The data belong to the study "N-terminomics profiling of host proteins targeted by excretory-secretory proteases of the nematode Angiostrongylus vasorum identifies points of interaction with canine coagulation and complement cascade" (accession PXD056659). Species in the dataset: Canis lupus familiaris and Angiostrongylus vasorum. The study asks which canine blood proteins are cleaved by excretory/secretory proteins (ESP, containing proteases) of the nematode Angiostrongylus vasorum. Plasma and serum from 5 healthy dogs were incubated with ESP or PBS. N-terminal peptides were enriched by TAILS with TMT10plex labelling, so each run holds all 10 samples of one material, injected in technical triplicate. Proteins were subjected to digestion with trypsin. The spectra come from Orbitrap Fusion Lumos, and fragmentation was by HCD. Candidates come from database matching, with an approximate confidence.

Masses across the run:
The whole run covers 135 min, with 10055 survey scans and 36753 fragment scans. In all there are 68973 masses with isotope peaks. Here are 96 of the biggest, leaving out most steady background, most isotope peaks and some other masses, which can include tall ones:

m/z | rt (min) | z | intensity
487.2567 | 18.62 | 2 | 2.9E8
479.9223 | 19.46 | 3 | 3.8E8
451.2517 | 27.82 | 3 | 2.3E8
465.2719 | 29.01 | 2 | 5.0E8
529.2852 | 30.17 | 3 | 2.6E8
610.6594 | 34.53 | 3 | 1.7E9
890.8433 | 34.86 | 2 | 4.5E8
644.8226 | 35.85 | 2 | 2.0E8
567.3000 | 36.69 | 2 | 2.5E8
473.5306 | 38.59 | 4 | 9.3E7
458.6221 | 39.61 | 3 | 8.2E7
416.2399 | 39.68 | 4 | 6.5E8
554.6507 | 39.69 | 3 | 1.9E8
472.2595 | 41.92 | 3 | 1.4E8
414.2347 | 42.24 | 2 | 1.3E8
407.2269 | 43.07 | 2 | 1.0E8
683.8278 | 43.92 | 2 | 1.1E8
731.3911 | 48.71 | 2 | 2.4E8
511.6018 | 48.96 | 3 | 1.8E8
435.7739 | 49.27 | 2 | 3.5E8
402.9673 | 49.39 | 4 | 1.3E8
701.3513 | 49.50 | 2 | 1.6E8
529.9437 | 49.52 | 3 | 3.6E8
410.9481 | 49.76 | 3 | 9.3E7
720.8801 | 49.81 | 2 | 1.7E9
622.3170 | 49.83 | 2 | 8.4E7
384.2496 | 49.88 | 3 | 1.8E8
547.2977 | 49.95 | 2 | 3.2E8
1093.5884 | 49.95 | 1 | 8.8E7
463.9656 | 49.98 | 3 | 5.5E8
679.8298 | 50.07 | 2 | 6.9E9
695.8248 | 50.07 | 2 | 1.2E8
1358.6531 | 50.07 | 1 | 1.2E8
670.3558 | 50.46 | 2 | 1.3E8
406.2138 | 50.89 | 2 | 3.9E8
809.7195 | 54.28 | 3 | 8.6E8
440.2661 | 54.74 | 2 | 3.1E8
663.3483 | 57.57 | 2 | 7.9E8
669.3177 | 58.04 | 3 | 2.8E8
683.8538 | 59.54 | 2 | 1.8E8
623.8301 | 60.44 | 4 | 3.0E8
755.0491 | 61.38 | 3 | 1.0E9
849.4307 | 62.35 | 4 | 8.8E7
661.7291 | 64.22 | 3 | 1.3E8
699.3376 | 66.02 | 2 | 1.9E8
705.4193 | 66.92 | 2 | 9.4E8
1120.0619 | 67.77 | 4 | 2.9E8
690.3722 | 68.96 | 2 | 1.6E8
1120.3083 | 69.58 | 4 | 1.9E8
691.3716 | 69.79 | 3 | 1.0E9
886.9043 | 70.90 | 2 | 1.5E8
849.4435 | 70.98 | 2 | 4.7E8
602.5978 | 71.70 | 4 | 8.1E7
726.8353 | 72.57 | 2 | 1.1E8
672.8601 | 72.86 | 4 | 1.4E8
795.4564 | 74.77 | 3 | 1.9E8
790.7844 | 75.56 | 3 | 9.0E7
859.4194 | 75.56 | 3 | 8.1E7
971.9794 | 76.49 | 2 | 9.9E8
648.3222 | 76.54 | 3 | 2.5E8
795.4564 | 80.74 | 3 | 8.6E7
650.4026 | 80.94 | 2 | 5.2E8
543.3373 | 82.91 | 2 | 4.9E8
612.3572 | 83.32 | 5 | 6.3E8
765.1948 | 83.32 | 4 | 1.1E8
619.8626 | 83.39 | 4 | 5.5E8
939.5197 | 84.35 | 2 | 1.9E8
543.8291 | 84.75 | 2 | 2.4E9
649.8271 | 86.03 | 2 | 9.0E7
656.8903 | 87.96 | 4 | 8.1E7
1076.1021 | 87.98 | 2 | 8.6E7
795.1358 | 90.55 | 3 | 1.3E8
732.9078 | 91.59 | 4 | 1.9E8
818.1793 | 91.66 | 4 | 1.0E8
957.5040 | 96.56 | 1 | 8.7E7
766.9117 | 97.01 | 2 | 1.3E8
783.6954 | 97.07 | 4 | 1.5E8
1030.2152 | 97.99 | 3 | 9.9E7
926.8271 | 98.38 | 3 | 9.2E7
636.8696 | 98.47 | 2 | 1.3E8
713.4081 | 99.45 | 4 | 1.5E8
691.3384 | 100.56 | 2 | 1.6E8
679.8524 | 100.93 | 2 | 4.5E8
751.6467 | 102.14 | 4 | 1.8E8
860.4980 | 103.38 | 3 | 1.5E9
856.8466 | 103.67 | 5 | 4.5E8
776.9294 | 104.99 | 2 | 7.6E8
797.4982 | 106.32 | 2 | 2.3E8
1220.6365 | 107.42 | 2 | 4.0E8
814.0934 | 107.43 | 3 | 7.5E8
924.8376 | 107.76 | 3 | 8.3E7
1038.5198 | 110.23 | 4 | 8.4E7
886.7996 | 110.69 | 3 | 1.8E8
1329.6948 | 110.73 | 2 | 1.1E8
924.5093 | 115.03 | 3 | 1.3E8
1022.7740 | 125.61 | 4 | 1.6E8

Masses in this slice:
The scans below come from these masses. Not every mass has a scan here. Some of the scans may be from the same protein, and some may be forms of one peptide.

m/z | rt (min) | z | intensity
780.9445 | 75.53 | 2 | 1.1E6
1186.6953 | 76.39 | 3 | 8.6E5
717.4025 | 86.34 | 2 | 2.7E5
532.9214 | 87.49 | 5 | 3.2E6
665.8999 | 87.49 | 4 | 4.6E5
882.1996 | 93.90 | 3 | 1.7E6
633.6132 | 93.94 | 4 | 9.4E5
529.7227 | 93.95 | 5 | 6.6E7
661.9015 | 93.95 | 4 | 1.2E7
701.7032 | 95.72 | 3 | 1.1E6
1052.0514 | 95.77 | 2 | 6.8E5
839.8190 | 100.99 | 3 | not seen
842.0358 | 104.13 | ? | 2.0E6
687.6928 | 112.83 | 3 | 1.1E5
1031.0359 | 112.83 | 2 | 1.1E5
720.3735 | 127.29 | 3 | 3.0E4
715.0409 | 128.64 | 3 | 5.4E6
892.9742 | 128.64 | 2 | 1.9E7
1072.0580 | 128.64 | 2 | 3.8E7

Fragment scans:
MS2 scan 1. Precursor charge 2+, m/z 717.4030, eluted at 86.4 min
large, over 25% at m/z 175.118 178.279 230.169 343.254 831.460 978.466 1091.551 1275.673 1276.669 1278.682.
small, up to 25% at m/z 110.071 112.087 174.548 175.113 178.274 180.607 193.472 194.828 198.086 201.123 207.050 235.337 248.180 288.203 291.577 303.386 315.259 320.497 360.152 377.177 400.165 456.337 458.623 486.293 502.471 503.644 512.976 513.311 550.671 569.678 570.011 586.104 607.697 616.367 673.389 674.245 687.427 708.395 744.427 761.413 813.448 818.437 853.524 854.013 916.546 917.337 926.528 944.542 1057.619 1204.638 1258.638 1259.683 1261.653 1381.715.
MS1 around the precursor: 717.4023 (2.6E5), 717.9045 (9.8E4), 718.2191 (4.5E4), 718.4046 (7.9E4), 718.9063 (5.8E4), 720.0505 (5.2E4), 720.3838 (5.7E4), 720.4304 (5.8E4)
Putative peptide: [TMT6plex]-LLC[Carbamidomethyl]GASLISDR 99%
Protein: Prothrombin (F2, A0A8C0PX10, Canis lupus)
What each peak is: 112.087 is imm. R-NH3, 175.118 is y1, 201.123 is int(SL), 230.169 is tag ion, 315.259 is a1, 343.254 is b1, 360.152 is y3-NH3, 377.177 is y3, 456.337 is b2, 616.367 is b3, 673.389 is b4, 708.395 is precursor-H2O^2, 744.427 is b5, 761.413 is y7, 813.448 is b6-H2O, 818.437 is y8, 831.460 is b6, 916.546 is a7, 926.528 is b7-H2O, 944.542 is b7, 978.466 is y9, 1057.619 is b8, 1091.551 is y10, 1259.683 is b10

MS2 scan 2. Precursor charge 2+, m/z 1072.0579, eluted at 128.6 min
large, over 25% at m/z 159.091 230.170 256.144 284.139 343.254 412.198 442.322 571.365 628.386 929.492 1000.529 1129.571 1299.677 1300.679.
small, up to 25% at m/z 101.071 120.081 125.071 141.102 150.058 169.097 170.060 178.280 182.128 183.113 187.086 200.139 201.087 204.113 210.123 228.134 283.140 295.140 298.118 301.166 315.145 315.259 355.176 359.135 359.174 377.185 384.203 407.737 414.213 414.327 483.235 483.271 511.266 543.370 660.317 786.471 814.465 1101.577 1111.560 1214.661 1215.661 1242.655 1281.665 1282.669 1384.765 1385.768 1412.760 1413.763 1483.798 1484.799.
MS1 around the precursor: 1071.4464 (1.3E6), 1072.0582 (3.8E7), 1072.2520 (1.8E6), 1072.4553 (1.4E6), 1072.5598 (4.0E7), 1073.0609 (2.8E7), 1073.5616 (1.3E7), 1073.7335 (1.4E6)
Putative peptide: [TMT6plex]-IVEGWDAEIGLAPWQVM 99%
Protein: Prothrombin (F2, A0A8C0PX10, Canis lupus)
What each peak is: 101.071 is imm. Q, 141.102 is int(AP-CO), 150.058 is y1, 159.091 is imm. W, 169.097 is int(AP), 200.139 is int(QV-CO), 201.087 is int(AE), 228.134 is int(QV), 230.170 is tag ion, 256.144 is int(PW-CO), 284.139 is int(PW), 315.145 is int(WQ), 315.259 is a1, 343.254 is b1, 355.176 is int(APW), 359.135 is int(GWD), 359.174 is y3-H2O, 377.185 is y3, 412.198 is int(PWQ), 414.213 is int(WQV), 414.327 is a2, 442.322 is b2, 483.235 is int(APWQ), 511.266 is int(PWQV), 543.370 is a3, 571.365 is b3, 628.386 is b4, 660.317 is y5, 786.471 is a5, 814.465 is b5, 929.492 is b6, 1000.529 is b7, 1101.577 is a8, 1111.560 is b8-H2O, 1129.571 is b8, 1214.661 is a9, 1215.661 is a9+i, 1242.655 is b9, 1281.665 is b10-H2O, 1282.669 is b10-H2O+i, 1299.677 is b10, 1300.679 is b10+i, 1384.765 is a11, 1412.760 is b11, 1483.798 is b12, 1484.799 is b12+i

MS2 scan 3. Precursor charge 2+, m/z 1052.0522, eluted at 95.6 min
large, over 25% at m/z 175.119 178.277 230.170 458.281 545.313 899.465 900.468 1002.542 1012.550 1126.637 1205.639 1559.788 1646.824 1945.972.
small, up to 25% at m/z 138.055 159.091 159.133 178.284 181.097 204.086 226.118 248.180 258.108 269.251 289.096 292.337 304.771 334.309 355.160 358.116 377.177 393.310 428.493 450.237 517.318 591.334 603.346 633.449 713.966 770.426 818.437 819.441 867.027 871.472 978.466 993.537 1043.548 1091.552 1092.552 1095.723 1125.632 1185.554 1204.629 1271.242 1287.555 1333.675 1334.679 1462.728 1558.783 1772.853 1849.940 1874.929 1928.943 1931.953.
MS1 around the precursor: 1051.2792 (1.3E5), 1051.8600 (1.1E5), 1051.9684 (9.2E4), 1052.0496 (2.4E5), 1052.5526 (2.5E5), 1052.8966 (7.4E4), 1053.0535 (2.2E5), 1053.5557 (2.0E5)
Against scan 1, this peptide measures about 669.30 Da heavier. The peaks in common include that scan's y1, y3, y8, y9 and y10. Moved by the same mass: scan 1's b1 to 1012.550 (b6 here), b2 to 1125.632 (b7 here).
Putative peptide: [TMT6plex]-K[Succinyl]SPQELLC[Carbamidomethyl]GASLISDR 90%
Protein: Prothrombin (F2, A0A8C0PX10, Canis lupus)
What each peak is: 175.119 is y1, 230.170 is tag ion, 289.096 is int(C[Carbamidomethyl]GA), 355.160 is int(PQE), 377.177 is y3, 458.281 is b1, 517.318 is a2, 545.313 is b2, 603.346 is y5, 770.426 is b4, 818.437 is y8, 871.472 is a5, 899.465 is b5, 900.468 is b5+i, 978.466 is y9, 1012.550 is b6, 1091.552 is y10, 1092.552 is y10+i, 1125.632 is b7, 1126.637 is b7+i, 1204.629 is y11, 1205.639 is y11+i, 1333.675 is y12, 1334.679 is y12+i, 1558.783 is y14

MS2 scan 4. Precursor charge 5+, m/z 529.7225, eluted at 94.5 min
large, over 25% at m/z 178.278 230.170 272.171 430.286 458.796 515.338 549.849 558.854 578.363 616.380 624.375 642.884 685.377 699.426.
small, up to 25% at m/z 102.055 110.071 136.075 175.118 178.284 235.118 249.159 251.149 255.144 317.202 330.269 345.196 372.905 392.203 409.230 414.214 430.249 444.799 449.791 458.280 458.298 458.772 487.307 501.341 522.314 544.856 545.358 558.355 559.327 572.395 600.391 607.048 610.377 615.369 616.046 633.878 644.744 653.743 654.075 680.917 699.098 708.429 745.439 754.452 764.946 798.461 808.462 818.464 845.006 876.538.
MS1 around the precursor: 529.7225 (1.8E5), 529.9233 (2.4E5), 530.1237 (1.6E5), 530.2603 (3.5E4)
Putative peptide: [TMT6plex]-SIEK[TMT6plex]ISMLEK[TMT6plex]IYIHPR 99%
Protein: Prothrombin (F2, A0A8C0PX10, Canis lupus)
What each peak is: 102.055 is imm. E, 110.071 is imm. H, 136.075 is imm. Y, 175.118 is y1, 230.170 is tag ion, 235.118 is int(HP), 251.149 is int(IH), 255.144 is y2-NH3, 272.171 is y2, 317.202 is b1, 392.203 is y3-NH3, 409.230 is y3, 414.214 is int(YIH), 430.286 is b2, 449.791 is b4-H2O^2, 458.796 is b4^2, 487.307 is int(EK[TMT6plex]), 515.338 is b5^2, 522.314 is y4, 549.849 is b6-H2O^2, 558.854 is b6^2, 559.327 is b3, 578.363 is y7^2, 600.391 is int(IEK[TMT6plex]), 615.369 is b7-H2O^2, 616.380 is b10^3, 624.375 is b7^2, 633.878 is y8-H2O^2, 642.884 is y8^2, 654.075 is b11^3, 680.917 is b8^2, 685.377 is y5, 699.426 is y9^2, 708.429 is b12^3, 745.439 is b9^2, 764.946 is y10^2, 798.461 is y6, 808.462 is y11^2

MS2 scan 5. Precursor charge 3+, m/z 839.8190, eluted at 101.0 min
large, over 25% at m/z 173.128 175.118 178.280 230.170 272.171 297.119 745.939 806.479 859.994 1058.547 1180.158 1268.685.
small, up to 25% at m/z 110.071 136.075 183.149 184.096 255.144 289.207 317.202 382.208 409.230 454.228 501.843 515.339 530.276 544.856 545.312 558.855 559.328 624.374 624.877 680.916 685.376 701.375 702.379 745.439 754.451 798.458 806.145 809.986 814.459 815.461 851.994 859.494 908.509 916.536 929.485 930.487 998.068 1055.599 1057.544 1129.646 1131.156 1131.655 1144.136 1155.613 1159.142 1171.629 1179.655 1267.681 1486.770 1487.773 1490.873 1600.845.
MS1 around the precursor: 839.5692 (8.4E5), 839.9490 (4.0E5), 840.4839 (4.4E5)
Putative peptide: [TMT6plex]-SIEK[TMT6plex]ISMLEK[Succinyl]IYIHPR with an M+2 precursor 90%
Protein: Prothrombin (F2, A0A8C0PX10, Canis lupus)
What each peak is: 110.071 is imm. H, 136.075 is imm. Y, 175.118 is y1, 230.170 is tag ion, 255.144 is y2-NH3, 272.171 is y2, 289.207 is a1, 317.202 is b1, 409.230 is y3, 515.339 is b5^2, 558.855 is b6^2, 559.328 is b3, 624.374 is b7^2, 624.877 is b7^2+i, 680.916 is b8^2, 685.376 is y5, 745.439 is b9^2, 745.939 is b9^2+i, 798.458 is y6, 859.494 is b10^2, 859.994 is b10^2+i, 1155.613 is y8, 1486.770 is y11, 1487.773 is y11+i

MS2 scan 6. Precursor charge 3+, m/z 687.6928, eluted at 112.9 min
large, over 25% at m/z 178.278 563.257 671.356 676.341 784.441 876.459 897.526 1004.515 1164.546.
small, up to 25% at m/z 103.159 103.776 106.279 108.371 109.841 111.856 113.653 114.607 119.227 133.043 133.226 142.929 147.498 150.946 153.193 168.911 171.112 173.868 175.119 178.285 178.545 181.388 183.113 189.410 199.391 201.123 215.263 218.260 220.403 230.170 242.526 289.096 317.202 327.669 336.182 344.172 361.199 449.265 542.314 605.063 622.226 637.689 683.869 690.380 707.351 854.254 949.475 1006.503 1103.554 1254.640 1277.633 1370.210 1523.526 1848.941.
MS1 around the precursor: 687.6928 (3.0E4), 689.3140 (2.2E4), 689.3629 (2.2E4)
Putative peptide: [TMT6plex]-SPQELLC[Carbamidomethyl]GASLISDRW 99%
Protein: Prothrombin (F2, A0A8C0PX10, Canis lupus)
What each peak is: 133.043 is imm. C(cam), 183.113 is int(SL-H2O), 201.123 is int(SL), 230.170 is tag ion, 289.096 is int(C[Carbamidomethyl]GA), 317.202 is b1, 344.172 is y2-NH3, 361.199 is y2, 542.314 is b3, 563.257 is y4, 671.356 is b4, 676.341 is y5, 784.441 is b5, 876.459 is y7, 897.526 is b6, 1004.515 is y9, 1164.546 is y10, 1254.640 is b10-H2O, 1277.633 is y11

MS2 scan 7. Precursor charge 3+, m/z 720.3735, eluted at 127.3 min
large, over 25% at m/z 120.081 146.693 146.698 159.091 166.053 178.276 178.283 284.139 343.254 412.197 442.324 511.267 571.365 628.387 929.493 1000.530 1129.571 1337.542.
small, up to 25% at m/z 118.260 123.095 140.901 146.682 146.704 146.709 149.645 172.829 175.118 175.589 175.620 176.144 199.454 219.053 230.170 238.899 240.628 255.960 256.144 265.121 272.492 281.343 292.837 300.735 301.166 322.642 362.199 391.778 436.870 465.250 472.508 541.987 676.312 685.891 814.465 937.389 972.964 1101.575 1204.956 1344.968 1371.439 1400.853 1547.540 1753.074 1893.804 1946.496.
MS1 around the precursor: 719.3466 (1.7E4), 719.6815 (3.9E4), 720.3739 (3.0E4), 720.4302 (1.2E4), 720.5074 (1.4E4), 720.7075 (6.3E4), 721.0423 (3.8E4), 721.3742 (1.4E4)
Relative to scan 2, the neutral mass is about 16.00 Da heavier. Recurring here: that scan's b1, b2, b3, b4, b5, b6, b7 and b8. Shifted by that mass: that scan's y1 to 166.053, y5 to 676.312.
Putative peptide: [TMT6plex]-IVEGWDAEIGLAPWQVM[Oxidation] 99%
Protein: Prothrombin (F2, A0A8C0PX10, Canis lupus)
What each peak is: 159.091 is imm. W, 166.053 is y1, 230.170 is tag ion, 265.121 is y2, 343.254 is b1, 412.197 is int(PWQ), 442.324 is b2, 511.267 is int(PWQV), 571.365 is b3, 628.387 is b4, 676.312 is y5, 814.465 is b5, 929.493 is b6, 1000.530 is b7, 1101.575 is a8, 1129.571 is b8

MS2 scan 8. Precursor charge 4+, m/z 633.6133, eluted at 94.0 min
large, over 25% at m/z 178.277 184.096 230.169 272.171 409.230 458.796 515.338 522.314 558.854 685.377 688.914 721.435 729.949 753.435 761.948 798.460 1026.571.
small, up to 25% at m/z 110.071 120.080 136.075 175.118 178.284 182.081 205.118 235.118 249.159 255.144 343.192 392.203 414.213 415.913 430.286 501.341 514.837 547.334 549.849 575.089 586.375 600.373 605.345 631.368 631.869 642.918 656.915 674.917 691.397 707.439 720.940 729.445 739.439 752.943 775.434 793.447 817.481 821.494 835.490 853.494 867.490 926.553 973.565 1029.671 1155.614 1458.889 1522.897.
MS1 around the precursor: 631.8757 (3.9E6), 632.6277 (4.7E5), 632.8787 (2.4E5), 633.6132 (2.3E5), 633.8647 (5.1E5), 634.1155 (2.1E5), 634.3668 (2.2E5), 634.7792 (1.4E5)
Relative to scan 4, this peptide measures about 113.15 Da lighter. Shared peaks include scan 4's b5^2, b6^2, y1, y2, y3, y4, y5 and y6.
Putative peptide: [TMT6plex]-SIEK[TMT6plex]ISM[Oxidation]LEK[Succinyl]IYIHPR 90%
Protein: Prothrombin (F2, A0A8C0PX10, Canis lupus)
What each peak is: 110.071 is imm. H, 136.075 is imm. Y, 175.118 is y1, 205.118 is y3^2, 230.169 is tag ion, 235.118 is int(HP), 255.144 is y2-NH3, 272.171 is y2, 343.192 is y5^2, 392.203 is y3-NH3, 409.230 is y3, 414.213 is int(YIH), 430.286 is b2, 458.796 is b4^2, 515.338 is b5^2, 522.314 is y4, 549.849 is b6-H2O^2, 558.854 is b6^2, 685.377 is y5, 688.914 is b8^2, 753.435 is b9^2, 798.460 is y6, 867.490 is b10^2, 1026.571 is y7, 1029.671 is b5, 1155.614 is y8

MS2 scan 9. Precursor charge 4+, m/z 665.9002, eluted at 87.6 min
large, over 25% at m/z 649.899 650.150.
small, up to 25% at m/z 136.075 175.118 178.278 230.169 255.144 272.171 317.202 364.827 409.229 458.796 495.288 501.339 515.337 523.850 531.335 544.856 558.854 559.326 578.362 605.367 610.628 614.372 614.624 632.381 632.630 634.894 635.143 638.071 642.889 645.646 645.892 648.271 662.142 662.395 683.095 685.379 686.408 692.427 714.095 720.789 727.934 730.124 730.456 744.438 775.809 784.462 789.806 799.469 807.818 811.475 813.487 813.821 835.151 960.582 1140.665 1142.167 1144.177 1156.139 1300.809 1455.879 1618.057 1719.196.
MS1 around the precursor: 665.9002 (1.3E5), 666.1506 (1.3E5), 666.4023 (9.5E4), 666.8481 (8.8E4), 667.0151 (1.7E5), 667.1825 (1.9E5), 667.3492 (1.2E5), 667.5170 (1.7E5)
Against scan 4, this peptide measures about 16.00 Da heavier. The peaks in common include that scan's b5^2, b6^2, y1, y2, y3, y5, y7^2 and y8^2. Shifted by that mass, divided by the ion's charge: scan 4's b7^2 to 632.381.
Putative peptide: [TMT6plex]-SIEK[TMT6plex]ISM[Oxidation]LEK[TMT6plex]IYIHPR 90%
Protein: Prothrombin (F2, A0A8C0PX10, Canis lupus)
What each peak is: 136.075 is imm. Y, 175.118 is y1, 230.169 is tag ion, 255.144 is y2-NH3, 272.171 is y2, 317.202 is b1, 409.229 is y3, 458.796 is b4^2, 515.337 is b5^2, 531.335 is a3, 558.854 is b6^2, 559.326 is b3, 578.362 is y7^2, 632.381 is b7^2, 642.889 is y8^2, 649.899 is precursor-CH4SO^4, 650.150 is precursor-CH4SO^4+i, 685.379 is y5, 744.438 is y14^3

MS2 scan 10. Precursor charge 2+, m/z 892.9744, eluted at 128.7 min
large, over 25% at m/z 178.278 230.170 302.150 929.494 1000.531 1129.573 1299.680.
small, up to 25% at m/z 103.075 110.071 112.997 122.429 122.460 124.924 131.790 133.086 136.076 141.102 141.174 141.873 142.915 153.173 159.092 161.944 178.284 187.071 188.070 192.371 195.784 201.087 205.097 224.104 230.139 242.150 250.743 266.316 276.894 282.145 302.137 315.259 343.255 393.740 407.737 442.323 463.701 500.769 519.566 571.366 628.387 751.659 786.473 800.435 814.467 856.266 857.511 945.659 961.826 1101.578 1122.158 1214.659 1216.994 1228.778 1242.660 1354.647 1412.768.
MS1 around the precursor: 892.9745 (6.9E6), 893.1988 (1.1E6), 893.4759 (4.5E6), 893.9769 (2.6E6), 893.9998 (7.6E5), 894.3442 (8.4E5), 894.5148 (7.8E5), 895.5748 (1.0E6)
Compared with scan 2, this peptide measures about 358.17 Da lighter. The two peak together, so the shorter may have broken off the longer in the ion source. Recurring here: that scan's b4, b5, b6, b7, b8, b9, b10 and b11. Moved by the same mass: scan 2's y5 to 302.150 (y2 here).
Putative peptide: [TMT6plex]-IVEGWDAEIGLAPW 99%
Protein: Prothrombin (F2, A0A8C0PX10, Canis lupus)
What each peak is: 159.092 is imm. W, 187.071 is int(EG), 201.087 is int(AE), 205.097 is y1, 230.170 is tag ion, 242.150 is int(GLA), 302.150 is y2, 315.259 is a1, 343.255 is b1, 442.323 is b2, 571.366 is b3, 628.387 is b4, 786.473 is a5, 814.467 is b5, 929.494 is b6, 1000.531 is b7, 1101.578 is a8, 1129.573 is b8, 1214.659 is a9, 1242.660 is b9, 1299.680 is b10, 1412.768 is b11

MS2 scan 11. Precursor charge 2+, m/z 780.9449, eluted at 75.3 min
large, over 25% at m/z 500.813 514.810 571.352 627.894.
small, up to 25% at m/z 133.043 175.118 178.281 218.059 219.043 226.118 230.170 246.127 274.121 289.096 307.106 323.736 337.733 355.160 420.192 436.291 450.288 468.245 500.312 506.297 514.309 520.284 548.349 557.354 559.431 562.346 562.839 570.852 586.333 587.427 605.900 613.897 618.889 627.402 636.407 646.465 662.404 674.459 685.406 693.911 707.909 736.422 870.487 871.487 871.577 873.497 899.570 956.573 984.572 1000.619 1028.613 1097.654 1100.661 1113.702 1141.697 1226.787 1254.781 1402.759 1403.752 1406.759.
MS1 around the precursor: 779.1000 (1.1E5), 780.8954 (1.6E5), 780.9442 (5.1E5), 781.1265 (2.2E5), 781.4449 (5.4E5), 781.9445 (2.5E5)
Putative peptide: [TMT6plex]-K[TMT6plex]SPQELLC[Carbamidomethyl]GA 99%
Protein: Prothrombin (F2, A0A8C0PX10, Canis lupus)
What each peak is: 133.043 is imm. C(cam), 218.059 is int(C[Carbamidomethyl]G), 226.118 is int(PQ), 230.170 is tag ion, 246.127 is int(LC[Carbamidomethyl]-CO), 274.121 is int(LC[Carbamidomethyl]), 289.096 is y3-H2O, 307.106 is y3, 355.160 is int(PQE), 420.192 is y4, 468.245 is int(PQEL), 506.297 is b5-NH3^2, 514.810 is b5^2, 559.431 is a1, 562.346 is b6-H2O^2, 562.839 is b6-NH3^2, 571.352 is b6^2, 587.427 is b1, 618.889 is b7-H2O^2, 627.894 is b7^2, 646.465 is a2, 674.459 is b2, 707.909 is b8^2, 736.422 is b9^2, 871.577 is a4, 899.570 is b4, 1000.619 is a5, 1028.613 is b5, 1113.702 is a6, 1141.697 is b6, 1226.787 is a7, 1254.781 is b7

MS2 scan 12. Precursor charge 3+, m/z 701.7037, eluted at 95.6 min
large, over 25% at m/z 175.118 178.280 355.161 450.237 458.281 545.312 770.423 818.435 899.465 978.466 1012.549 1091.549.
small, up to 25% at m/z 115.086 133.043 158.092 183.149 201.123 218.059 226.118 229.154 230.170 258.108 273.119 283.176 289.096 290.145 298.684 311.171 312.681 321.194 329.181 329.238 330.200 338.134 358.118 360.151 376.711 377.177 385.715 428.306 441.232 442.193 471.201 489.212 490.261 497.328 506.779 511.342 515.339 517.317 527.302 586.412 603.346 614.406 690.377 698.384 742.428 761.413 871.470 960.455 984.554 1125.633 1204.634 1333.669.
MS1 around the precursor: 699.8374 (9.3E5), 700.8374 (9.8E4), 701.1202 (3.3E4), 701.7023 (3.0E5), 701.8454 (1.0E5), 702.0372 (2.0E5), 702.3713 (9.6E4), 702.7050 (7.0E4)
Same neutral mass as scan 3, at another charge and at about the same time. Shared peaks include that scan's y1, y3, y5, y8, y9, y10, y11 and y12.
Putative peptide: [TMT6plex]-K[Succinyl]SPQELLC[Carbamidomethyl]GASLISDR 90%
Protein: Prothrombin (F2, A0A8C0PX10, Canis lupus)
What each peak is: 133.043 is imm. C(cam), 158.092 is y1-NH3, 175.118 is y1, 201.123 is int(SL), 218.059 is int(C[Carbamidomethyl]G), 226.118 is int(PQ), 230.170 is tag ion, 258.108 is int(QE), 273.119 is y2-NH3, 289.096 is int(C[Carbamidomethyl]GA), 290.145 is y2, 312.681 is b3-H2O^2, 329.181 is int(GASL), 355.161 is int(PQE), 360.151 is y3-NH3, 376.711 is b4-H2O^2, 377.177 is y3, 385.715 is b4^2, 441.232 is b5-H2O^2, 442.193 is int(SPQE), 450.237 is b5^2, 458.281 is b1, 490.261 is y4, 506.779 is b6^2, 517.317 is a2, 527.302 is b2-H2O, 545.312 is b2, 603.346 is y5, 690.377 is y6, 742.428 is a4, 761.413 is y7, 770.423 is b4, 818.435 is y8, 871.470 is a5, 899.465 is b5, 960.455 is y9-H2O, 978.466 is y9, 984.554 is a6, 1012.549 is b6, 1091.549 is y10, 1125.633 is b7, 1204.634 is y11, 1333.669 is y12

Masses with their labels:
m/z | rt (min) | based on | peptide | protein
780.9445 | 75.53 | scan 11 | [TMT6plex]-K[TMT6plex]SPQELLC[Carbamidomethyl]GA | Prothrombin (A0A8C0PX10)
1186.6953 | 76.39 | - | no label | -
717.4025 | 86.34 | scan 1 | [TMT6plex]-LLC[Carbamidomethyl]GASLISDR | Prothrombin (A0A8C0PX10)
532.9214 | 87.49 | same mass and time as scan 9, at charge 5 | [TMT6plex]-SIEK[TMT6plex]ISM[Oxidation]LEK[TMT6plex]IYIHPR | Prothrombin (A0A8C0PX10)
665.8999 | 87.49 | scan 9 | [TMT6plex]-SIEK[TMT6plex]ISM[Oxidation]LEK[TMT6plex]IYIHPR | Prothrombin (A0A8C0PX10)
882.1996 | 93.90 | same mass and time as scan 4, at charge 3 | [TMT6plex]-SIEK[TMT6plex]ISMLEK[TMT6plex]IYIHPR | Prothrombin (A0A8C0PX10)
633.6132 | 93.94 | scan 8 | [TMT6plex]-SIEK[TMT6plex]ISM[Oxidation]LEK[Succinyl]IYIHPR | Prothrombin (A0A8C0PX10)
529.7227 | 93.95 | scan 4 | [TMT6plex]-SIEK[TMT6plex]ISMLEK[TMT6plex]IYIHPR | Prothrombin (A0A8C0PX10)
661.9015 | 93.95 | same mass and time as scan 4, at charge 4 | [TMT6plex]-SIEK[TMT6plex]ISMLEK[TMT6plex]IYIHPR | Prothrombin (A0A8C0PX10)
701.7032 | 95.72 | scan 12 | [TMT6plex]-K[Succinyl]SPQELLC[Carbamidomethyl]GASLISDR | Prothrombin (A0A8C0PX10)
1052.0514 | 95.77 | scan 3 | [TMT6plex]-K[Succinyl]SPQELLC[Carbamidomethyl]GASLISDR | Prothrombin (A0A8C0PX10)
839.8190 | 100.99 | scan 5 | [TMT6plex]-SIEK[TMT6plex]ISMLEK[Succinyl]IYIHPR with an M+2 precursor | Prothrombin (A0A8C0PX10)
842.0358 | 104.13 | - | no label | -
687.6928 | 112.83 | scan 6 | [TMT6plex]-SPQELLC[Carbamidomethyl]GASLISDRW | Prothrombin (A0A8C0PX10)
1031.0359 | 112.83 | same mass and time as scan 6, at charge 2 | [TMT6plex]-SPQELLC[Carbamidomethyl]GASLISDRW | Prothrombin (A0A8C0PX10)
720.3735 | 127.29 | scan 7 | [TMT6plex]-IVEGWDAEIGLAPWQVM[Oxidation] | Prothrombin (A0A8C0PX10)
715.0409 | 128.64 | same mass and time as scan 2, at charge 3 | [TMT6plex]-IVEGWDAEIGLAPWQVM | Prothrombin (A0A8C0PX10)
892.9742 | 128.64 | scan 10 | [TMT6plex]-IVEGWDAEIGLAPW | Prothrombin (A0A8C0PX10)
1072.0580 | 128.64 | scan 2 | [TMT6plex]-IVEGWDAEIGLAPWQVM | Prothrombin (A0A8C0PX10)

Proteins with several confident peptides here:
- Scans 1, 2, 3, 4, 5, 6, 7, 8, 9, 10, 11 and 12: 7 peptides of Prothrombin (F2, A0A8C0PX10, Canis lupus). These scans cover residues 363-379, 383-399 and 436-451 of its 621 residues.